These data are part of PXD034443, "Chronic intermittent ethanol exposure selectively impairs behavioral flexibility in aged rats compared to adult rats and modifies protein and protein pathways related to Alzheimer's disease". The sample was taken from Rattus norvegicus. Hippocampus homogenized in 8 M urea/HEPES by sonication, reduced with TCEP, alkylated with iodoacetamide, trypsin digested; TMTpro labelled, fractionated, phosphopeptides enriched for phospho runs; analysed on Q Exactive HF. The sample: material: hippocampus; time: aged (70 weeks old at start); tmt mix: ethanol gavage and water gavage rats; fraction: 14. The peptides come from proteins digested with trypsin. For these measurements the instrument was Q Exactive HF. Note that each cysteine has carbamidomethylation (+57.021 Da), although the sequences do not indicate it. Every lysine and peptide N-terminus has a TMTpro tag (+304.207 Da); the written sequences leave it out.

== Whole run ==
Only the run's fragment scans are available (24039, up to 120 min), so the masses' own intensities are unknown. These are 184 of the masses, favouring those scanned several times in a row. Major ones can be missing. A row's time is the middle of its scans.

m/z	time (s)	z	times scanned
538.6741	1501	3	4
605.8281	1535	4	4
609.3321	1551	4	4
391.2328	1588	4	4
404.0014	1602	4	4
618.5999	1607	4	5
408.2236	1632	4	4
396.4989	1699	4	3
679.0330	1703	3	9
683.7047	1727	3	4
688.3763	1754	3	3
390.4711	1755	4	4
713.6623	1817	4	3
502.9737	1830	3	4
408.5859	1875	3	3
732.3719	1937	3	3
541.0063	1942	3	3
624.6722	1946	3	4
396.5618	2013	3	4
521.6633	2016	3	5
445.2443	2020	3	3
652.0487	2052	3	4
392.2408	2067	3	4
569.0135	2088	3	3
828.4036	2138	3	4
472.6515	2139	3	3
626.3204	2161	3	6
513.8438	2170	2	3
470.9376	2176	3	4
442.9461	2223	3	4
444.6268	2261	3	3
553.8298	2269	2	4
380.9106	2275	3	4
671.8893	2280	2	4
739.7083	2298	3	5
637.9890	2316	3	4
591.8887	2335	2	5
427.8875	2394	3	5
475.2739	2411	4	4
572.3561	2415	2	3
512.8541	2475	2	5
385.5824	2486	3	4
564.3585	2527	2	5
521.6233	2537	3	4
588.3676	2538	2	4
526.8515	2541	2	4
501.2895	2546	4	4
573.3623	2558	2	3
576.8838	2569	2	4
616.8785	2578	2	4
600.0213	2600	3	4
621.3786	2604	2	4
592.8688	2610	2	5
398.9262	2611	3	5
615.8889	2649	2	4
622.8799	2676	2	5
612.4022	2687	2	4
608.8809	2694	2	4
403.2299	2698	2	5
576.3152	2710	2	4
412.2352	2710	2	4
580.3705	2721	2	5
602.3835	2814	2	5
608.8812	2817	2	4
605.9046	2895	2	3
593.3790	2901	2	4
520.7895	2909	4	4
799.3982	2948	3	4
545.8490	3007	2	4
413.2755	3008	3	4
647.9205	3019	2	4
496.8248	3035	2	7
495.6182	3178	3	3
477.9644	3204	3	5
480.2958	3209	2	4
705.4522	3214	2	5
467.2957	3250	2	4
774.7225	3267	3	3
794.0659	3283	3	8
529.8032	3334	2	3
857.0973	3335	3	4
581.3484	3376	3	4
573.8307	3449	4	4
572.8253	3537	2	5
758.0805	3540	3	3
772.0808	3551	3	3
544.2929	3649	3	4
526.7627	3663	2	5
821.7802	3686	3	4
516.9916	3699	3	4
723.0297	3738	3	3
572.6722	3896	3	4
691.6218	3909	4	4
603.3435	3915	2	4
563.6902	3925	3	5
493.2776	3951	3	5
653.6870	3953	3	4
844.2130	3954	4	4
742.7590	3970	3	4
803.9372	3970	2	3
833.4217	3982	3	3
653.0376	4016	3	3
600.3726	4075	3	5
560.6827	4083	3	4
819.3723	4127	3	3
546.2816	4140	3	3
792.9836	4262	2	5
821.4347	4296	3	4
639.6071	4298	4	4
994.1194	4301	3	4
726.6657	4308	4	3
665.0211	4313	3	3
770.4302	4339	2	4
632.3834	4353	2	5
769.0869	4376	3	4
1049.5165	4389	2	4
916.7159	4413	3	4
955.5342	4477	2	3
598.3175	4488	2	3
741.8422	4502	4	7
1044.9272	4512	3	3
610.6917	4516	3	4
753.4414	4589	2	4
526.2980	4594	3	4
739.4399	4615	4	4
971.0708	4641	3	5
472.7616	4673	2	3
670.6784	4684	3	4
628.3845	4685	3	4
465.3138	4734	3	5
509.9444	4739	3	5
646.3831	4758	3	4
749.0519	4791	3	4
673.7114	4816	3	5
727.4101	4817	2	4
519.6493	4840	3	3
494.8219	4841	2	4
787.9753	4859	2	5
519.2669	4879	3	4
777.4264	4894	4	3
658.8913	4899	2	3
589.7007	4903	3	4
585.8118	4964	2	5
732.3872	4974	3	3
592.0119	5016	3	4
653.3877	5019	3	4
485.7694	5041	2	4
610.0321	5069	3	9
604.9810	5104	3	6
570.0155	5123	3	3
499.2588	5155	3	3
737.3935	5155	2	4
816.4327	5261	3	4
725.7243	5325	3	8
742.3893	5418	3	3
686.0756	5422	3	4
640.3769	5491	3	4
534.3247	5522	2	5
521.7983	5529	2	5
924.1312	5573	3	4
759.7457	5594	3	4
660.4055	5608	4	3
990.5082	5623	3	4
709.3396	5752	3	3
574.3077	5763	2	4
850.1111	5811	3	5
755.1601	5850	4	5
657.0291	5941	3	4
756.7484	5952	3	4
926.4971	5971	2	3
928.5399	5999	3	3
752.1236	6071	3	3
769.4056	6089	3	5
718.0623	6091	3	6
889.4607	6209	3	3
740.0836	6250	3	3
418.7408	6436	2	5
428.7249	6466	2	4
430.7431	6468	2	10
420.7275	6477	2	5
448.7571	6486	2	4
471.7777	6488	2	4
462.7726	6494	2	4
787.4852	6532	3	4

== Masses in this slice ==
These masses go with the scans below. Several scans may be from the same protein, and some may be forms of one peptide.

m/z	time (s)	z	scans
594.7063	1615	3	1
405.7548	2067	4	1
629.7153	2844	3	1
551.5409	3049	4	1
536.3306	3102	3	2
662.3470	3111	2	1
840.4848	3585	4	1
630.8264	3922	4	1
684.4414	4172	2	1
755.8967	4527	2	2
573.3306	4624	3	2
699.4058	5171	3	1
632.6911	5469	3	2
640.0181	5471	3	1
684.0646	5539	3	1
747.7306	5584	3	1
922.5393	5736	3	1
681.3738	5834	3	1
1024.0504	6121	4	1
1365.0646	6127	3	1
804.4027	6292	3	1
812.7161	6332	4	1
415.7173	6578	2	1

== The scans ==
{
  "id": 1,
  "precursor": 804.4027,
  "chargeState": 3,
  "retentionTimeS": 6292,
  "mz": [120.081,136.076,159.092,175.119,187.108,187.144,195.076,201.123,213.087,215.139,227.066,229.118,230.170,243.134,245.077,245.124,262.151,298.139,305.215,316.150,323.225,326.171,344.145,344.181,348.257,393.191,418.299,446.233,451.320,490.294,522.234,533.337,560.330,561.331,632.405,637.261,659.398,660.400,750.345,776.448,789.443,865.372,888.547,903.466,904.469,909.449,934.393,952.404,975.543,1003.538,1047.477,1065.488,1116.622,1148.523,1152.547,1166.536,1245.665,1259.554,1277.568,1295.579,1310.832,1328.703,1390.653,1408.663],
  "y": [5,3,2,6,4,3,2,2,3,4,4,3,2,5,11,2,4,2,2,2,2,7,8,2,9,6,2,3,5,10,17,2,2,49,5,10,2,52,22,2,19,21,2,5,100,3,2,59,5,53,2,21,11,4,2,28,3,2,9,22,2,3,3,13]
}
Possible peptides:
#1 GQAVEDVLETLSDIDEMSR [99%]
Annotated peaks: y1 at 175.119; internal TL-28 at 187.144; internal LS at 201.123; internal TL at 215.139; internal ED-18 at 227.066; internal VE at 229.118; internal LE at 243.134; internal ED at 245.077; y2-17 at 245.124; y2 at 262.151; internal LSD-18 at 298.139; whole tag at 305.215; internal LSD at 316.150; internal LET-18 at 326.171; internal VED at 344.145; internal LET at 344.181; y3 at 393.191; b2 at 490.294; y4 at 522.234; a3 at 533.337; b3 at 561.331; a4 at 632.405; y5 at 637.261; b4 at 660.400; y6 at 750.345; b5 at 789.443; y7 at 865.372; b6 at 904.469; y8-18 at 934.393; y8 at 952.404; a7 at 975.543; b7 at 1003.538; y9-18 at 1047.477; y9 at 1065.488; b8 at 1116.622; y10-18 at 1148.523; y10 at 1166.536; b9 at 1245.665; y11-18 at 1277.568; y11 at 1295.579; b10-18 at 1328.703; y12-18 at 1390.653; y12 at 1408.663

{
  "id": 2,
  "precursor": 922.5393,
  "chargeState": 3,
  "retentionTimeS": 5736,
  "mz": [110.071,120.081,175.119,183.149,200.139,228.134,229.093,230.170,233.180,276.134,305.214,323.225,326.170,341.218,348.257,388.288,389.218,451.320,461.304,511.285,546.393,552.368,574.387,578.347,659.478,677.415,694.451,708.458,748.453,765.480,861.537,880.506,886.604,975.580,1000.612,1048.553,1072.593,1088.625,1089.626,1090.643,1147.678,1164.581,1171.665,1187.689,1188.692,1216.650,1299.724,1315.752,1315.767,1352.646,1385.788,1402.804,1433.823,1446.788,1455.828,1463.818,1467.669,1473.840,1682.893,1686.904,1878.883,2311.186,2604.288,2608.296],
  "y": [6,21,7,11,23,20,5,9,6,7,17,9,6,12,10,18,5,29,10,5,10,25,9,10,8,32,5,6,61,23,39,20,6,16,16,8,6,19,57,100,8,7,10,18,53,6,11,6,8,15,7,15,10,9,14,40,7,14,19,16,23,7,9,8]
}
Possible peptides:
#1 TTAVALNNVQFLVPIDGGVTK [99%]
Annotated peaks: immonium F at 120.081; internal LN-28 at 200.139; internal LN at 228.134; internal NN at 229.093; internal QF at 276.134; whole tag at 305.214; internal PID at 326.170; internal QFL at 389.218; y1 at 451.320; y2 at 552.368; b3 at 578.347; b4 at 677.415; y4 at 708.458; b5 at 748.453; y5 at 765.480; b6 at 861.537; y6 at 880.506; b7 at 975.580; b8-17 at 1072.593; b8 at 1089.626; y8 at 1090.643; b9-17 at 1171.665; b9 at 1188.692; b10-17 at 1299.724; b11-17 at 1446.788; b11 at 1463.818

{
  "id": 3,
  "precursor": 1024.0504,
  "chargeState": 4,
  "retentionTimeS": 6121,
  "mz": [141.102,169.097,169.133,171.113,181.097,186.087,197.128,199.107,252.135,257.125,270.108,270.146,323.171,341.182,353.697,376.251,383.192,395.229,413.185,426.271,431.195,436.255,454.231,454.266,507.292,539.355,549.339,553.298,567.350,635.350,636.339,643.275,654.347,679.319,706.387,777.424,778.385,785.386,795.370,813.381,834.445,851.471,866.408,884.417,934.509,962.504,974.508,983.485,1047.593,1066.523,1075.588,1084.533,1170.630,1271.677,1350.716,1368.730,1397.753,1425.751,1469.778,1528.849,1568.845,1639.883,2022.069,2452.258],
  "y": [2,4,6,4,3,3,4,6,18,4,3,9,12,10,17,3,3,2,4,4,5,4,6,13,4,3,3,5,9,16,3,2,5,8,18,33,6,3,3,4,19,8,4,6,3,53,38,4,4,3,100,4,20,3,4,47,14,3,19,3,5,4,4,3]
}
Possible peptides:
#1 AMQAAGQIPATALLPTMTPDGLAVTPTPVPVVGSQMTR [99%]
Annotated peaks: internal PA-28 at 141.102; internal PA at 169.097; internal PV-28 at 169.133; internal GL at 171.113; internal PT-18 at 181.097; internal GQ at 186.087; internal PV at 197.128; internal PT at 199.107; internal PAT-18 at 252.135; internal AGQ at 257.125; internal PDG at 270.108; internal PAT at 270.146; internal PATA at 341.182; b1 at 376.251; internal PDGL at 383.192; internal PTPV at 395.229; internal PTMT at 431.195; internal PDGLA at 454.231; internal PATAL at 454.266; b2 at 507.292; internal PVPVVG at 549.339; internal PDGLAV at 553.298; internal PATALL at 567.350; b3 at 635.350; y12^2 at 636.339; internal PTMTPD at 643.275; y6 at 679.319; b4 at 706.387; b5 at 777.424; y7 at 778.385; b6 at 834.445; a7 at 934.509; b7 at 962.504; y9 at 974.508; a8 at 1047.593; b8 at 1075.588; y11 at 1170.630; y12 at 1271.677; y13-18 at 1350.716; y13 at 1368.730; b12-18 at 1397.753; y28^2 at 1425.751; y14 at 1469.778; b13 at 1528.849; y15 at 1568.845; y16 at 1639.883; y20 at 2022.069; y24 at 2452.258

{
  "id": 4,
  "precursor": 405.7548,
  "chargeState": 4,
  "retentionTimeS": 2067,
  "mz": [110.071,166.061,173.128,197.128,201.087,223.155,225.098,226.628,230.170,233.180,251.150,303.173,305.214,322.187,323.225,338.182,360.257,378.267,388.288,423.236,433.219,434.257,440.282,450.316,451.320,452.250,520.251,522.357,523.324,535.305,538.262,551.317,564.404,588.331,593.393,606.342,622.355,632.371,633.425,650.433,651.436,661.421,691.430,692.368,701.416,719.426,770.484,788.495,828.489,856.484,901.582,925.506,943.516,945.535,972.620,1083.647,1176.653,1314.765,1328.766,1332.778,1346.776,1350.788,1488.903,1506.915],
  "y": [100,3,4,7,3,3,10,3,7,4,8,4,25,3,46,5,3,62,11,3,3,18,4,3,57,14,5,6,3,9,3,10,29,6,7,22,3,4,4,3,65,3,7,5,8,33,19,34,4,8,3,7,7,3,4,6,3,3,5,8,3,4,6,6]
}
Possible peptides:
#1 ITEALHSIK [99%]
Annotated peaks: immonium H at 110.071; internal EA at 201.087; internal LH-28 at 223.155; internal HS at 225.098; internal LH at 251.150; whole tag at 305.214; internal ALH at 322.187; internal LHS at 338.182; y1 at 451.320; y2 at 564.404; y3-18 at 633.425; y3 at 651.436; a4 at 691.430; b4-18 at 701.416; b4 at 719.426; y4-18 at 770.484; y4 at 788.495; y5 at 901.582; y6 at 972.620; y7-18 at 1083.647

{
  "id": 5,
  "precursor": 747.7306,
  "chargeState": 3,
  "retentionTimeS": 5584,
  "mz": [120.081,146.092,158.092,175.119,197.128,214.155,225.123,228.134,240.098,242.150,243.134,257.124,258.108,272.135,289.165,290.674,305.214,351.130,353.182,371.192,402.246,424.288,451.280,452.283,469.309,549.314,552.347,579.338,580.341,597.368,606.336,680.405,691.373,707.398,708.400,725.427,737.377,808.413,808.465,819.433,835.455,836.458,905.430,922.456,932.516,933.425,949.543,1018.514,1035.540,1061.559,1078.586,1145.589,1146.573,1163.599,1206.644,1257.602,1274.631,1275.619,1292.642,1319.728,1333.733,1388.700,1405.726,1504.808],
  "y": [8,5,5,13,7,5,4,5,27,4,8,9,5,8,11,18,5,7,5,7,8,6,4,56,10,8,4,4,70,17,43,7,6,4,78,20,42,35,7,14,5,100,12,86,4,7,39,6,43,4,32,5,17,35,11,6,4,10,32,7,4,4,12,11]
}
Possible peptides:
#1 FQQQLEQLNAMGFLNR [99%]
Annotated peaks: immonium F at 120.081; y1-17 at 158.092; y1 at 175.119; internal QL-28 at 214.155; internal LE-18 at 225.123; internal LN at 228.134; internal EQ-18 at 240.098; internal QL at 242.150; internal LE at 243.134; internal QQ at 257.124; internal EQ at 258.108; y2-17 at 272.135; y2 at 289.165; whole tag at 305.214; internal QLE-18 at 353.182; internal QLE at 371.192; y3 at 402.246; a1 at 424.288; b1 at 452.283; y4 at 549.314; a2 at 552.347; b2 at 580.341; y5 at 606.336; a3 at 680.405; b3-17 at 691.373; b3 at 708.400; y6 at 737.377; y7 at 808.413; a4 at 808.465; b4-17 at 819.433; b4 at 836.458; y8-17 at 905.430; y8 at 922.456; b5-17 at 932.516; b5 at 949.543; y9-17 at 1018.514; y9 at 1035.540; b6-17 at 1061.559; b6 at 1078.586; y10-17 at 1146.573; y10 at 1163.599; b7 at 1206.644; y11-18 at 1274.631; y11-17 at 1275.619; y11 at 1292.642; b8 at 1319.728; y12-17 at 1388.700; y12 at 1405.726; b10 at 1504.808

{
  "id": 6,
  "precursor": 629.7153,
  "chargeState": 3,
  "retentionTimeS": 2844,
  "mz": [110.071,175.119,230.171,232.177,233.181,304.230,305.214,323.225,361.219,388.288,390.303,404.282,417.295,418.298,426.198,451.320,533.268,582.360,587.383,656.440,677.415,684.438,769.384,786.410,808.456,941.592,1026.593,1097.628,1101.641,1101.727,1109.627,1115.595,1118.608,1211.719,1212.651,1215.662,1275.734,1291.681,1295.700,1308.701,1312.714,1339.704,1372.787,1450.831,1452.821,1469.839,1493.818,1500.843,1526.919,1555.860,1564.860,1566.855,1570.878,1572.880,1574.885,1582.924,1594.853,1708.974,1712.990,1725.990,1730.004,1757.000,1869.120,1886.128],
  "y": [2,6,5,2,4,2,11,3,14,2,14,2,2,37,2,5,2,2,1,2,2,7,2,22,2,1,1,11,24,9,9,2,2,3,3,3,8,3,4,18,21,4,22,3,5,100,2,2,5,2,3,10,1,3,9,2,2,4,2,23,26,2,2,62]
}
Possible peptides:
#1 LPPGKPGVGDVSR [99%]
Annotated peaks: y1 at 175.119; whole tag at 305.214; y3 at 361.219; a1 at 390.303; b1 at 418.298; internal PGVGD at 426.198; y5 at 533.268; internal PGK at 587.383; internal PPGK at 684.438; y8-17 at 769.384; y8 at 786.410; b5 at 1101.727; y10 at 1275.734; y11 at 1372.787; y12-17 at 1452.821; y12 at 1469.839; b10 at 1526.919

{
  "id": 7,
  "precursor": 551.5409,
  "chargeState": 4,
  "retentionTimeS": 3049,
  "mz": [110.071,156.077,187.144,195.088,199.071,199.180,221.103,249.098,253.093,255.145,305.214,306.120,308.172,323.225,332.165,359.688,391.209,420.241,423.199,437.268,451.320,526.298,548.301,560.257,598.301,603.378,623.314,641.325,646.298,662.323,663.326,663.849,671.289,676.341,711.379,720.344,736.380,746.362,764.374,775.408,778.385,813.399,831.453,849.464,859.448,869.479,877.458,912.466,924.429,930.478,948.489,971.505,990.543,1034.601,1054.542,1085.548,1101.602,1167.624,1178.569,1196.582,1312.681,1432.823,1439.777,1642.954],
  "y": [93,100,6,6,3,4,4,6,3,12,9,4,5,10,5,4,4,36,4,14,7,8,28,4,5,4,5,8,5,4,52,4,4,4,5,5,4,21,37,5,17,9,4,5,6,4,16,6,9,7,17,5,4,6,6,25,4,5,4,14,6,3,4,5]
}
Possible peptides:
#1 DQDTLIQHGIHDGLTVH [99%]
Annotated peaks: immonium H at 110.071; y1 at 156.077; internal HG at 195.088; internal HD at 253.093; y2 at 255.145; whole tag at 305.214; internal HGI at 308.172; b1 at 420.241; internal GIHD at 423.199; y5 at 526.298; b2 at 548.301; y11-18^2 at 598.301; y6-18 at 623.314; y6 at 641.325; b3-17 at 646.298; b3 at 663.326; y12^2 at 663.849; y13-18^2 at 711.379; a4 at 736.380; b4-18 at 746.362; b4 at 764.374; y7 at 778.385; a5 at 849.464; b5-18 at 859.448; b5 at 877.458; y9-18 at 930.478; y9 at 948.489; b6 at 990.543; y10 at 1085.548; y11-17 at 1196.582; b9 at 1312.681; y13 at 1439.777

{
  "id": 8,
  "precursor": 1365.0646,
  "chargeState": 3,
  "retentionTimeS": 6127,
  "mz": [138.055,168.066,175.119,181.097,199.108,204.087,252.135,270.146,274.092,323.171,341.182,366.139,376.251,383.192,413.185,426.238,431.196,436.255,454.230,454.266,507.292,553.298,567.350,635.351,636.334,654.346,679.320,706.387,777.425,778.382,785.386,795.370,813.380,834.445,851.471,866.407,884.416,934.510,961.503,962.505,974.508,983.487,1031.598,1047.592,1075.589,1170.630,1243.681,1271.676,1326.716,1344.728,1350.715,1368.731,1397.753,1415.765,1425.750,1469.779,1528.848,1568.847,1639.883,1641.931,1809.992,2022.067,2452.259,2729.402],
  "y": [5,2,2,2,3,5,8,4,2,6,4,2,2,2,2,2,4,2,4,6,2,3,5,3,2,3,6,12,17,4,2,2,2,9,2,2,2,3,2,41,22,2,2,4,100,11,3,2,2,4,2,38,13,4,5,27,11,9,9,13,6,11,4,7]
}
The same neutral mass as scan 3, at another charge and at about the same time. The peaks in common include scan 3's y12, y13, y14, y15, y16, y20, y24 and y28^2.
Possible peptides:
#1 AMQAAGQIPATALLPTMTPDGLAVTPTPVPVVGSQMTR [99%]
Annotated peaks: y1 at 175.119; internal PT-18 at 181.097; internal PT at 199.108; internal PAT-18 at 252.135; internal PAT at 270.146; internal PATA at 341.182; b1 at 376.251; internal PDGL at 383.192; internal PTMT at 431.196; internal PDGLA at 454.230; internal PATAL at 454.266; b2 at 507.292; internal PDGLAV at 553.298; internal PATALL at 567.350; b3 at 635.351; y6 at 679.320; b4 at 706.387; b5 at 777.425; y7 at 778.382; b6 at 834.445; a7 at 934.510; b7 at 962.505; y9 at 974.508; a8 at 1047.592; b8 at 1075.589; y11 at 1170.630; b10 at 1243.681; y12 at 1271.676; b11-18 at 1326.716; b11 at 1344.728; y13-18 at 1350.715; y13 at 1368.731; b12-18 at 1397.753; b12 at 1415.765; y28^2 at 1425.750; y14 at 1469.779; b13 at 1528.848; y15 at 1568.847; y16 at 1639.883; b14 at 1641.931; y18 at 1809.992; y20 at 2022.067; y24 at 2452.259

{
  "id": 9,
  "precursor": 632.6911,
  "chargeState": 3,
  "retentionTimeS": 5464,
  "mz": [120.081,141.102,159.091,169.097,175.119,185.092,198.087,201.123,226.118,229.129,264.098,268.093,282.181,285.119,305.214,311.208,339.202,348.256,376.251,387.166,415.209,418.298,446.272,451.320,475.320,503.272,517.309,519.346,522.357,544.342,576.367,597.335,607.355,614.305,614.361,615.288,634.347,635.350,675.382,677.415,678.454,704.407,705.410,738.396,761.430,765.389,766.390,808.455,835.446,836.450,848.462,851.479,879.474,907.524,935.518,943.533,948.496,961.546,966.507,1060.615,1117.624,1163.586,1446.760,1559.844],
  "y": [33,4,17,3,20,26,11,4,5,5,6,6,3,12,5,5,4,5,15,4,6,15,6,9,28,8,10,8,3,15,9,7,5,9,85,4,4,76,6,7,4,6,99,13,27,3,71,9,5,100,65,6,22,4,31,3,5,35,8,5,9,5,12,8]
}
Possible peptides:
#1 ITGEMVLSFPAGITR [99%]
Annotated peaks: immonium F at 120.081; internal PA-28 at 141.102; internal PA at 169.097; y1 at 175.119; internal LS at 201.123; internal PAG at 226.118; whole tag at 305.214; internal PAGI at 339.202; b1 at 418.298; y4 at 446.272; y5 at 517.309; b2 at 519.346; b3 at 576.367; y6-17 at 597.335; y6 at 614.361; a4 at 677.415; b4 at 705.410; y7 at 761.430; a5 at 808.455; b5 at 836.450; y8 at 848.462; a6 at 907.524; b6 at 935.518; y9-18 at 943.533; y9 at 961.546; y10 at 1060.615; b8-18 at 1117.624

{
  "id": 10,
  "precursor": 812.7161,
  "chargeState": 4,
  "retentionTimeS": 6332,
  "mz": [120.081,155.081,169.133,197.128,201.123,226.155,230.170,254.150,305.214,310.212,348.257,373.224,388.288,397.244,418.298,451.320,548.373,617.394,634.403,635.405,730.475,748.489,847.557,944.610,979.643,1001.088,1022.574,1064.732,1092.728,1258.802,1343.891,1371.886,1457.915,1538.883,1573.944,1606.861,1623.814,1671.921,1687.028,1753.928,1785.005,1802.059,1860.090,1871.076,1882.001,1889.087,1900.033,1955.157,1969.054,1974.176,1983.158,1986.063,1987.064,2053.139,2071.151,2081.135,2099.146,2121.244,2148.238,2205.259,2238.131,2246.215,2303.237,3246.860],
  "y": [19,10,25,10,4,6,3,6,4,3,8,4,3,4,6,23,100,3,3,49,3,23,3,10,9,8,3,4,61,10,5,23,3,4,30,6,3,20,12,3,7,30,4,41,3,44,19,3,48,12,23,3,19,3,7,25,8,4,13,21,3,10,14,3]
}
Possible peptides:
#1 IEKLPS[+79.9663]ISDLDSIFGPVLSPK [90%]
#2 IEKLPSIS[+79.9663]DLDSIFGPVLSPK [10%]
Localization is not certain.
Annotated peaks, assuming the first: immonium F at 120.081; internal GP at 155.081; internal PV-28 at 169.133; internal PV at 197.128; internal IS at 201.123; internal GPV at 254.150; whole tag at 305.214; internal PVL at 310.212; internal PVLS at 397.244; b1 at 418.298; y1 at 451.320; y2 at 548.373; y3-18 at 617.394; y3 at 635.405; y4-18 at 730.475; y4 at 748.489; y5 at 847.557; y6 at 944.610; b3 at 979.643; a4 at 1064.732; b4 at 1092.728; b6-98 at 1258.802; b7-98 at 1371.886; b8-18 at 1538.883; b9-98 at 1573.944; b9 at 1671.921; b10-98 at 1687.028; b10 at 1785.005; b11-98 at 1802.059; b12-98 at 1889.087; b11 at 1900.033; b12-18 at 1969.054; b12 at 1987.064

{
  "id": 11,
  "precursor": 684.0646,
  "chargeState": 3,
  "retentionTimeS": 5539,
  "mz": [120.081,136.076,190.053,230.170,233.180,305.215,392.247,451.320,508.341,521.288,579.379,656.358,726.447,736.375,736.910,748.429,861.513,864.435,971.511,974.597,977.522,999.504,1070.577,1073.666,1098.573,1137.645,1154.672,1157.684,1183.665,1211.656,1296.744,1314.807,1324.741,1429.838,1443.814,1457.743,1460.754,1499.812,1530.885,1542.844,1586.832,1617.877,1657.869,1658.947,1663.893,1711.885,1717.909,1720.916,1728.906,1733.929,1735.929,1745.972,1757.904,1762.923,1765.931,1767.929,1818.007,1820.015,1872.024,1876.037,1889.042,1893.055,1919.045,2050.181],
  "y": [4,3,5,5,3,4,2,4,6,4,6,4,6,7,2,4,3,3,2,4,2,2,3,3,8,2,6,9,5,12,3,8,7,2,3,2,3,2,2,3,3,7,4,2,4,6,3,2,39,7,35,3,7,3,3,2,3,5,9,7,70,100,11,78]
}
Possible peptides: no peptide assigned

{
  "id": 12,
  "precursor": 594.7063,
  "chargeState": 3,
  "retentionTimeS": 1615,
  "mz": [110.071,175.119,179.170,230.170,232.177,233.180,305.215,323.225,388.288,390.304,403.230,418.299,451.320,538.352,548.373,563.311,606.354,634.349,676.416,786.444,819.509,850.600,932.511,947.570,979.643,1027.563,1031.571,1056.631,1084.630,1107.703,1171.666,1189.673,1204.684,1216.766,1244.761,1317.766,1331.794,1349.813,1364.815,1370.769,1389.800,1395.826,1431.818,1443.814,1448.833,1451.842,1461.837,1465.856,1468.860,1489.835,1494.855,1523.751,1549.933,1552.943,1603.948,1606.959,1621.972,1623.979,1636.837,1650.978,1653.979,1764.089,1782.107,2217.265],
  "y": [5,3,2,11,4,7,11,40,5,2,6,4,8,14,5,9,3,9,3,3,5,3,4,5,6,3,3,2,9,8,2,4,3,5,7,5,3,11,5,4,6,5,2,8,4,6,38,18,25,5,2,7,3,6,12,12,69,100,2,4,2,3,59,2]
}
Possible peptides:
#1 LKEQHSK [90%]
Annotated peaks: immonium H at 110.071; whole tag at 305.215; a1 at 390.304; b1 at 418.299; y1 at 451.320; y2 at 538.352; y4-17 at 786.444; b2 at 850.600; y5 at 932.511; b3 at 979.643; b4 at 1107.703; a5 at 1216.766; b5 at 1244.761; b6 at 1331.794; y6 at 1364.815; parent at 1782.107

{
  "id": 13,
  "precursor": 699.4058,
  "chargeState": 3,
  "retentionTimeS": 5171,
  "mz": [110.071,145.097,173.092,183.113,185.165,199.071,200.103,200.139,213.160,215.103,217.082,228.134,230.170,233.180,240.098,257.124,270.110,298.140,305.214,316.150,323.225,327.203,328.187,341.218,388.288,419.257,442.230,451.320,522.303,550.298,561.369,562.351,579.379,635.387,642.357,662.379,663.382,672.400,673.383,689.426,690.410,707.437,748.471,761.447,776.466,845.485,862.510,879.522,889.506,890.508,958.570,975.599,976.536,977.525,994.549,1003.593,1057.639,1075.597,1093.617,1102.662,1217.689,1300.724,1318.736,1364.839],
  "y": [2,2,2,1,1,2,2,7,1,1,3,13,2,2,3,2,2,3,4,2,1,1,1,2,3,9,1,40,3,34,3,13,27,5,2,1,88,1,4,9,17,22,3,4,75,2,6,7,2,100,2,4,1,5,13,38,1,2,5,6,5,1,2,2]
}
Possible peptides:
#1 NMLINIVDTAQQK [99%]
Annotated peaks: internal TA-28 at 145.097; internal TA at 173.092; internal IV-28 at 185.165; internal DT-18 at 199.071; internal AQ at 200.103; internal IN-28 at 200.139; internal IV at 213.160; internal VD at 215.103; internal DT at 217.082; internal IN at 228.134; internal QQ at 257.124; internal VDT-18 at 298.140; whole tag at 305.214; internal VDT at 316.150; internal NIV at 327.203; internal IVD at 328.187; internal LIN at 341.218; b1 at 419.257; internal NIVD at 442.230; y1 at 451.320; a2 at 522.303; b2 at 550.298; y2-18 at 561.369; y2-17 at 562.351; y2 at 579.379; a3 at 635.387; b3 at 663.382; y3-18 at 689.426; y3-17 at 690.410; y3 at 707.437; a4 at 748.471; y4-17 at 761.447; b4 at 776.466; a5 at 862.510; y5 at 879.522; b5 at 890.508; a6 at 975.599; y6-18 at 976.536; y6-17 at 977.525; y6 at 994.549; b6 at 1003.593; y7-18 at 1075.597; y7 at 1093.617; b7 at 1102.662; b8 at 1217.689; b9-18 at 1300.724; b9 at 1318.736

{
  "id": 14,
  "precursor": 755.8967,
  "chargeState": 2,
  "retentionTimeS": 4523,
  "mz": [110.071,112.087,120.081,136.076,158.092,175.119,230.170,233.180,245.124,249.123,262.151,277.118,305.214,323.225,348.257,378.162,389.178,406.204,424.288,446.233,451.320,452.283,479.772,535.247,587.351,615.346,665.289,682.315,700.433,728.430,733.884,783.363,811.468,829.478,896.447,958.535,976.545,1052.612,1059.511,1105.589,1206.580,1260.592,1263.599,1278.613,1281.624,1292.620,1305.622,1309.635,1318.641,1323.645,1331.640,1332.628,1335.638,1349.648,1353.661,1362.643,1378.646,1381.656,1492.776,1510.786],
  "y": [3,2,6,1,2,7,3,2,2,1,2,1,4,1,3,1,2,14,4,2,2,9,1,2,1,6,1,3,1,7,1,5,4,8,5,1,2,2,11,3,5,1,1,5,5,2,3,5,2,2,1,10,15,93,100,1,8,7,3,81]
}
Possible peptides:
#1 FYLTFEGSSR [99%]
Annotated peaks: immonium R-17 at 112.087; immonium F at 120.081; immonium Y at 136.076; y1-17 at 158.092; y1 at 175.119; y2-17 at 245.124; y2 at 262.151; whole tag at 305.214; y4-17 at 389.178; y4 at 406.204; a1 at 424.288; b1 at 452.283; y5 at 535.247; a2 at 587.351; b2 at 615.346; y6-17 at 665.289; y6 at 682.315; a3 at 700.433; b3 at 728.430; y7 at 783.363; b4-18 at 811.468; b4 at 829.478; y8 at 896.447; b5-18 at 958.535; b5 at 976.545; y9 at 1059.511; b6 at 1105.589; parent at 1510.786

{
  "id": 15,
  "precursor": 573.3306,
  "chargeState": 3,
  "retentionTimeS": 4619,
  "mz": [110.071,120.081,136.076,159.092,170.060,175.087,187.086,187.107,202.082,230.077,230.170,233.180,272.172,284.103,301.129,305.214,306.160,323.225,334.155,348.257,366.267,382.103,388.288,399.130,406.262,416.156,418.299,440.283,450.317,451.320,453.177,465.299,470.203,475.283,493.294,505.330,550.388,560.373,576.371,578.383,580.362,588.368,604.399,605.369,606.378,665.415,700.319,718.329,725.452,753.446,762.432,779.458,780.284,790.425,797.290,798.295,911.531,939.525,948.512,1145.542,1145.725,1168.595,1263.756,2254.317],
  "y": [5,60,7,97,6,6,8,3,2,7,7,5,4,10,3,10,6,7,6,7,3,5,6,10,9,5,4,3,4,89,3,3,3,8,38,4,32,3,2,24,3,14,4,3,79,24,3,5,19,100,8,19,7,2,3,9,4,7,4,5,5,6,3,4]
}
Possible peptides:
#1 TSIFWNDVK [99%]
Annotated peaks: immonium F at 120.081; immonium W at 159.092; internal ND-28 at 202.082; internal ND at 230.077; internal WN at 301.129; whole tag at 305.214; internal FW-28 at 306.160; internal FW at 334.155; b1 at 406.262; internal WND at 416.156; y1 at 451.320; a2 at 465.299; b2-18 at 475.283; b2 at 493.294; y2 at 550.388; a3 at 578.383; b3-18 at 588.368; b3 at 606.378; y3 at 665.415; a4 at 725.452; b4 at 753.446; y4-17 at 762.432; y4 at 779.458; a5 at 911.531; b5 at 939.525; y5-17 at 948.512; b7 at 1168.595

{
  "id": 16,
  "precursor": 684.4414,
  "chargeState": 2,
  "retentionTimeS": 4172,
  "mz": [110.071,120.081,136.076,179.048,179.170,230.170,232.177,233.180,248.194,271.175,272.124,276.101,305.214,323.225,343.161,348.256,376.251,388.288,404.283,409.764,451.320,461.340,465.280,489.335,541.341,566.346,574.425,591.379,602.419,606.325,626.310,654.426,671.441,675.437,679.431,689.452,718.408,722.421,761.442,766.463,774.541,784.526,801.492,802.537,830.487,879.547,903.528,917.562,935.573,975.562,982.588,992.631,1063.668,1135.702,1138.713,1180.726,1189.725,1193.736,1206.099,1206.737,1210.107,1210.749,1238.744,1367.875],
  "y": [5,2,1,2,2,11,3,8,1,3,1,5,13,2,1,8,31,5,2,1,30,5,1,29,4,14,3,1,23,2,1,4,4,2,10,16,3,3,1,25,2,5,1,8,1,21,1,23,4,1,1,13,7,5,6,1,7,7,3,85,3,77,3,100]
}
Possible peptides:
#1 AILSLDK [99%]
Annotated peaks: whole tag at 305.214; a1 at 348.256; b1 at 376.251; y1 at 451.320; a2 at 461.340; b2 at 489.335; y2 at 566.346; a3 at 574.425; b3 at 602.419; b4-18 at 671.441; parent-18^2 at 675.437; y3 at 679.431; b4 at 689.452; y4 at 766.463; a5 at 774.541; b5-18 at 784.526; b5 at 802.537; y5 at 879.547; b6 at 917.562; y6 at 992.631; parent at 1367.875

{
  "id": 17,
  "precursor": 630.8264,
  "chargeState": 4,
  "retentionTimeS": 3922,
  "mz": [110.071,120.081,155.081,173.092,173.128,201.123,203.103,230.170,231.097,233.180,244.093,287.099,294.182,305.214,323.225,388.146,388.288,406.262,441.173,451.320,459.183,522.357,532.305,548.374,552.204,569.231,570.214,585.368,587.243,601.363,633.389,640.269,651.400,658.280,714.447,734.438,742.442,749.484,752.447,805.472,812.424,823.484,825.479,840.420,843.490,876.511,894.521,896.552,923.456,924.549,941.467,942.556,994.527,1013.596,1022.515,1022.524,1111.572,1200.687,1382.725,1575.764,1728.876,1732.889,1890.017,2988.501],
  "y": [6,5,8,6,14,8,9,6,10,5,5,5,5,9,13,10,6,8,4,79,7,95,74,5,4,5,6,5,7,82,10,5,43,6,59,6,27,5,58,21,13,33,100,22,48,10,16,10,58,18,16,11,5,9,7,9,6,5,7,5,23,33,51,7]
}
Possible peptides:
#1 TGS[+79.9663]PLTVATGNDQAATEAK [98%]
Annotated peaks: internal AT-18 at 155.081; internal AT at 173.092; internal TV-28 at 173.128; internal TV at 201.123; internal TE-28 at 203.103; internal TE at 231.097; internal DQ at 244.093; internal GND at 287.099; whole tag at 305.214; internal TGND at 388.146; b1 at 406.262; y1 at 451.320; y2 at 522.357; b3-98 at 532.305; y3-18 at 633.389; y3 at 651.400; y4-18 at 734.438; b5-98 at 742.442; y4 at 752.447; y5-18 at 805.472; a5 at 812.424; y5 at 823.484; b5 at 840.420; b6-98 at 843.490; y6-18 at 876.511; y6 at 894.521; b6-18 at 923.456; b6 at 941.467; b7-98 at 942.556; b8-98 at 1013.596; b7-18 at 1022.524; b8 at 1111.572

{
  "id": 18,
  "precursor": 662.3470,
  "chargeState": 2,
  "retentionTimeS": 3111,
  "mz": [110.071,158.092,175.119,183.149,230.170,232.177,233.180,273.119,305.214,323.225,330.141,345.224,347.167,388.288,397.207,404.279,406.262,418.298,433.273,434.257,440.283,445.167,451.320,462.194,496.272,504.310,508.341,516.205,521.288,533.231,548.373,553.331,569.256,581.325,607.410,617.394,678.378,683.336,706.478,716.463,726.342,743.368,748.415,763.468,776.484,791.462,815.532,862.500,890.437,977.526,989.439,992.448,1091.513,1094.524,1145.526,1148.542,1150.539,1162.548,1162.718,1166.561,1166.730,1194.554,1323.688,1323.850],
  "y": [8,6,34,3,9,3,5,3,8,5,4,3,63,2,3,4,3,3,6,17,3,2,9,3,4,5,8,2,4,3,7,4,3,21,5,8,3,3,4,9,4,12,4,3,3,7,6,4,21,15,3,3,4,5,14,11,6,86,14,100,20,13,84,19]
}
Possible peptides:
#1 EFPIAN[+0.9840]GDR [99%]
Annotated peaks: y1-17 at 158.092; y1 at 175.119; y2-17 at 273.119; whole tag at 305.214; y3-17 at 330.141; y3 at 347.167; internal PIAN[+0.9840] at 397.207; a1 at 406.262; b1 at 434.257; y4-17 at 445.167; y4 at 462.194; y5-17 at 516.205; y5 at 533.231; a2 at 553.331; internal PIAN[+0.9840]GD at 569.256; b2 at 581.325; b3 at 678.378; y7-17 at 726.342; y7 at 743.368; a4 at 763.468; b4 at 791.462; b5 at 862.500; y8 at 890.437; b6 at 977.526; parent at 1323.688

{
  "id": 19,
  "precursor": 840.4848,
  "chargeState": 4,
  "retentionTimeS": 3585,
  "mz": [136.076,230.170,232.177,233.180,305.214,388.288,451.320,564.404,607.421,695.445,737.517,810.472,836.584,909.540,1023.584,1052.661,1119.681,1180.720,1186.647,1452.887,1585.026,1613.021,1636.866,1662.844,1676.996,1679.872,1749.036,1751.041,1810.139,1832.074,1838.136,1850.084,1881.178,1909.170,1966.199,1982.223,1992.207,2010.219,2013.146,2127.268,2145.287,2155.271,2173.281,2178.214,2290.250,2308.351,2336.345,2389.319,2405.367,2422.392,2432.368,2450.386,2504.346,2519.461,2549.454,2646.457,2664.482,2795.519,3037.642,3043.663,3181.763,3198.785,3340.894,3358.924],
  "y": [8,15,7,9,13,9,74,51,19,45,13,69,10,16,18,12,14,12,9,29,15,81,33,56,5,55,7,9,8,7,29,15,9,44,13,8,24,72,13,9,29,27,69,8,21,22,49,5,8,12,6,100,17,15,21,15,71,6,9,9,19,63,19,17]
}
Possible peptides:
#1 KVSEQKPQATYYNVDMLK [99%]
Annotated peaks: immonium Y at 136.076; whole tag at 305.214; y1 at 451.320; y2 at 564.404; y3 at 695.445; b1 at 737.517; y4 at 810.472; b2 at 836.584; y5 at 909.540; y6 at 1023.584; b4 at 1052.661; b5 at 1180.720; y7 at 1186.647; a6 at 1585.026; b6 at 1613.021; a8 at 1810.139; b8 at 1838.136; a9 at 1881.178; b9 at 1909.170; a10 at 1982.223; b10-18 at 1992.207; b10 at 2010.219; a11 at 2145.287; b11-18 at 2155.271; b11 at 2173.281; y14-17 at 2290.250; a12 at 2308.351; b12 at 2336.345; a13 at 2422.392; b13-18 at 2432.368; b13 at 2450.386; b14 at 2549.454; b15-18 at 2646.457; b15 at 2664.482; b16 at 2795.519; parent at 3358.924

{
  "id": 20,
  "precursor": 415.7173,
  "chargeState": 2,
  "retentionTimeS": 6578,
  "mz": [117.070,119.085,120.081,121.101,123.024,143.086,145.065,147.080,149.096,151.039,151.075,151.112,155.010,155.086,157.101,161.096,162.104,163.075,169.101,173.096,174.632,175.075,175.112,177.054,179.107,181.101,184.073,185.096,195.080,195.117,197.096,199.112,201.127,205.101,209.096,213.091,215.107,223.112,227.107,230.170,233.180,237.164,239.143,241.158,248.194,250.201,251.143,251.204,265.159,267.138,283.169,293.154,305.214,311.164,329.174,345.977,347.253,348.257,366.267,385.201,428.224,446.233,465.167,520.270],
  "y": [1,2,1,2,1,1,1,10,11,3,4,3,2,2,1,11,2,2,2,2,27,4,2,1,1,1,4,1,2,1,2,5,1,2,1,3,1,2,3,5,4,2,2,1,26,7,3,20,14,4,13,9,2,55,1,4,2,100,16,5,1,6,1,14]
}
Possible peptides: unassigned

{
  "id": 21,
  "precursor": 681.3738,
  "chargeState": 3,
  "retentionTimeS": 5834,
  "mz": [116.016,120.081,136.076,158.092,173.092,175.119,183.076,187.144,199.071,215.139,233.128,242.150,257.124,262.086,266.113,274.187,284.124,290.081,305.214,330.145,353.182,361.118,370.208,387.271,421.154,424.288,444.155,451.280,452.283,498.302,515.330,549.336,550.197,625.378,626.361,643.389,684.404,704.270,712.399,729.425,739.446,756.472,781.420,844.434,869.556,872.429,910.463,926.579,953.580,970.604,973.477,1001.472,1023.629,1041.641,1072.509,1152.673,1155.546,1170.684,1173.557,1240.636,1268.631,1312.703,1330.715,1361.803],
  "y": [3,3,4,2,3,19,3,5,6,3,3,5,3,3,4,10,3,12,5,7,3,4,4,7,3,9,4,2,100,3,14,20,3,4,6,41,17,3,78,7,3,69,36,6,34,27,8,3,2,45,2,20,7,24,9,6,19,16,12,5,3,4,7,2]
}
Possible peptides:
#1 FPYCEATLLQQLVR [99%]
Annotated peaks: immonium F at 120.081; immonium Y at 136.076; y1-17 at 158.092; internal AT at 173.092; y1 at 175.119; internal TL-28 at 187.144; internal TL at 215.139; internal LQ at 242.150; internal QQ at 257.124; internal CE-28 at 262.086; y2 at 274.187; internal CE at 290.081; whole tag at 305.214; internal CEA at 361.118; internal LQQ at 370.208; y3 at 387.271; internal PYC at 421.154; a1 at 424.288; b1 at 452.283; y4-17 at 498.302; y4 at 515.330; b2 at 549.336; internal PYCE at 550.197; y5-17 at 626.361; y5 at 643.389; a3 at 684.404; b3 at 712.399; y6-17 at 739.446; y6 at 756.472; a4 at 844.434; y7 at 869.556; b4 at 872.429; y8-17 at 953.580; y8 at 970.604; a5 at 973.477; b5 at 1001.472; y9-18 at 1023.629; y9 at 1041.641; b6 at 1072.509; y10-18 at 1152.673; b7-18 at 1155.546; y10 at 1170.684; b7 at 1173.557; b8-18 at 1268.631; y11-18 at 1312.703; y11 at 1330.715

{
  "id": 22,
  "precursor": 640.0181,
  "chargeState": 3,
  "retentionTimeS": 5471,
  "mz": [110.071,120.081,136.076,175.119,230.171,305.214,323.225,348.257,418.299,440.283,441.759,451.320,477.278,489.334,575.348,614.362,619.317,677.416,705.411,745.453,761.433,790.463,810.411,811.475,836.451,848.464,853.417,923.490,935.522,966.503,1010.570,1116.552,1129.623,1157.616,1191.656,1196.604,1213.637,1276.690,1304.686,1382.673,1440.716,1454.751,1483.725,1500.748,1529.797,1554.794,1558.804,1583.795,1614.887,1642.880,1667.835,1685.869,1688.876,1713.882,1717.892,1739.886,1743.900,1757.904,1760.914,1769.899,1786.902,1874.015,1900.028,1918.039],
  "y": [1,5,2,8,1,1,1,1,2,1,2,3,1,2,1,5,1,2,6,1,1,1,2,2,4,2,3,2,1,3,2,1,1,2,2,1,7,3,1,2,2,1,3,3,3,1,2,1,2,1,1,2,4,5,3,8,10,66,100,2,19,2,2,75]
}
Possible peptides: no reliable match

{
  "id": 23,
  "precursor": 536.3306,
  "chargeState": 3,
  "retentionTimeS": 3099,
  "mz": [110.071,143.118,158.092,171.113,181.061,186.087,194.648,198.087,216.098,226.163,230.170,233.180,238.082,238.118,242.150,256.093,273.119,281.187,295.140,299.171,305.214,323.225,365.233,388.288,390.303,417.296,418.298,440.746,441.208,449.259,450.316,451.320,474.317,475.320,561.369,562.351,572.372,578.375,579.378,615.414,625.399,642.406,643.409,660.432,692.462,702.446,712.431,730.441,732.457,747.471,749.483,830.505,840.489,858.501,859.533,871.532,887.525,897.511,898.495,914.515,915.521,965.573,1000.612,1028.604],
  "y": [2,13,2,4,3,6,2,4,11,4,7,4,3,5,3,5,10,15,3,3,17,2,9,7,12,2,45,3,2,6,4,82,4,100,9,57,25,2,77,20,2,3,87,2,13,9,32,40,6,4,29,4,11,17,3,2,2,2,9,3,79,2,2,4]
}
Possible peptides:
#1 IGPASQGLQK [99%]
Annotated peaks: internal GL-28 at 143.118; internal QG-28 at 158.092; internal GL at 171.113; internal QG at 186.087; internal SQ-18 at 198.087; internal SQ at 216.098; y1^2 at 226.163; internal LQ at 242.150; internal SQG at 273.119; internal QGL at 299.171; whole tag at 305.214; a1 at 390.303; b1 at 418.298; internal PASQG at 441.208; y1 at 451.320; b2 at 475.320; y2-18 at 561.369; y2-17 at 562.351; b3 at 572.372; y2 at 579.378; a4 at 615.414; b4-18 at 625.399; b4 at 643.409; y3 at 692.462; a5 at 702.446; b5-18 at 712.431; b5 at 730.441; y4-17 at 732.457; y4 at 749.483; a6 at 830.505; b6-18 at 840.489; b6 at 858.501; a7 at 887.525; b7-18 at 897.511; b7-17 at 898.495; b7 at 915.521; a8 at 1000.612; b8 at 1028.604

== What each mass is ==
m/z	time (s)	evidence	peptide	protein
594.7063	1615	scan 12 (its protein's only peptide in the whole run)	LKEQHSK	Fgfr1op2 (rests on one peptide)
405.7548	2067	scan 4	ITEALHSIK	Ca2
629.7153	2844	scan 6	LPPGKPGVGDVSR	Sgip1
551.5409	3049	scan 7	DQDTLIQHGIHDGLTVH	Ubqln2
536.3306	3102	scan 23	IGPASQGLQK	Ca2
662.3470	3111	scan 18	EFPIAN[+0.9840]GDR	Ca2
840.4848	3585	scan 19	KVSEQKPQATYYNVDMLK	Sgip1
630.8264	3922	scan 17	TGS[+79.9663]PLTVATGNDQAATEAK	Sgip1
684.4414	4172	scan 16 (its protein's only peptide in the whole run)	AILSLDK	Slc23a2 (rests on one peptide)
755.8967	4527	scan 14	FYLTFEGSSR	Sgip1
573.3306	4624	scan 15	TSIFWNDVK	Eif3b
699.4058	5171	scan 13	NMLINIVDTAQQK	Shank2
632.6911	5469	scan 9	ITGEMVLSFPAGITR	Sgip1
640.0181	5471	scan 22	no label	-
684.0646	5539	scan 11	no label	-
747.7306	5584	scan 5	FQQQLEQLNAMGFLNR	Ubqln2
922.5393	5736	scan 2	TTAVALNNVQFLVPIDGGVTK	Sgip1
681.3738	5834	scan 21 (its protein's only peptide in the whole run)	FPYCEATLLQQLVR	Ankmy2 (rests on one peptide)
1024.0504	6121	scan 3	AMQAAGQIPATALLPTMTPDGLAVTPTPVPVVGSQMTR	U2af2
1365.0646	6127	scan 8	AMQAAGQIPATALLPTMTPDGLAVTPTPVPVVGSQMTR	U2af2
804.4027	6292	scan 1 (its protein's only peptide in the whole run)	GQAVEDVLETLSDIDEMSR	Ints1 (rests on one peptide)
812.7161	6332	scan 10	IEKLPS[+79.9663]ISDLDSIFGPVLSPK (site uncertain)	Sgip1
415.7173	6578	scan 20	no label	-

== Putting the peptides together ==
- Scans 2, 6, 9, 10, 14, 17 and 19: 7 peptides of SH3-containing GRB2-like protein 3-interacting protein 1 (Sgip1, P0DJJ3). These scans cover residues 263-302, 470-482, 537-546, 585-599, 657-674 and 714-734 of its 827 residues.
- Scans 4, 18 and 23: 3 peptides of Carbonic anhydrase 2 (Ca2, P27139). These scans cover residues 19-27 and 149-167 of its 260 residues.
- Scans 5 and 7: 2 peptides of Ubiquilin 2 (Ubqln2, D4AA63). These scans cover residues 83-99 and 596-611 of its 638 residues.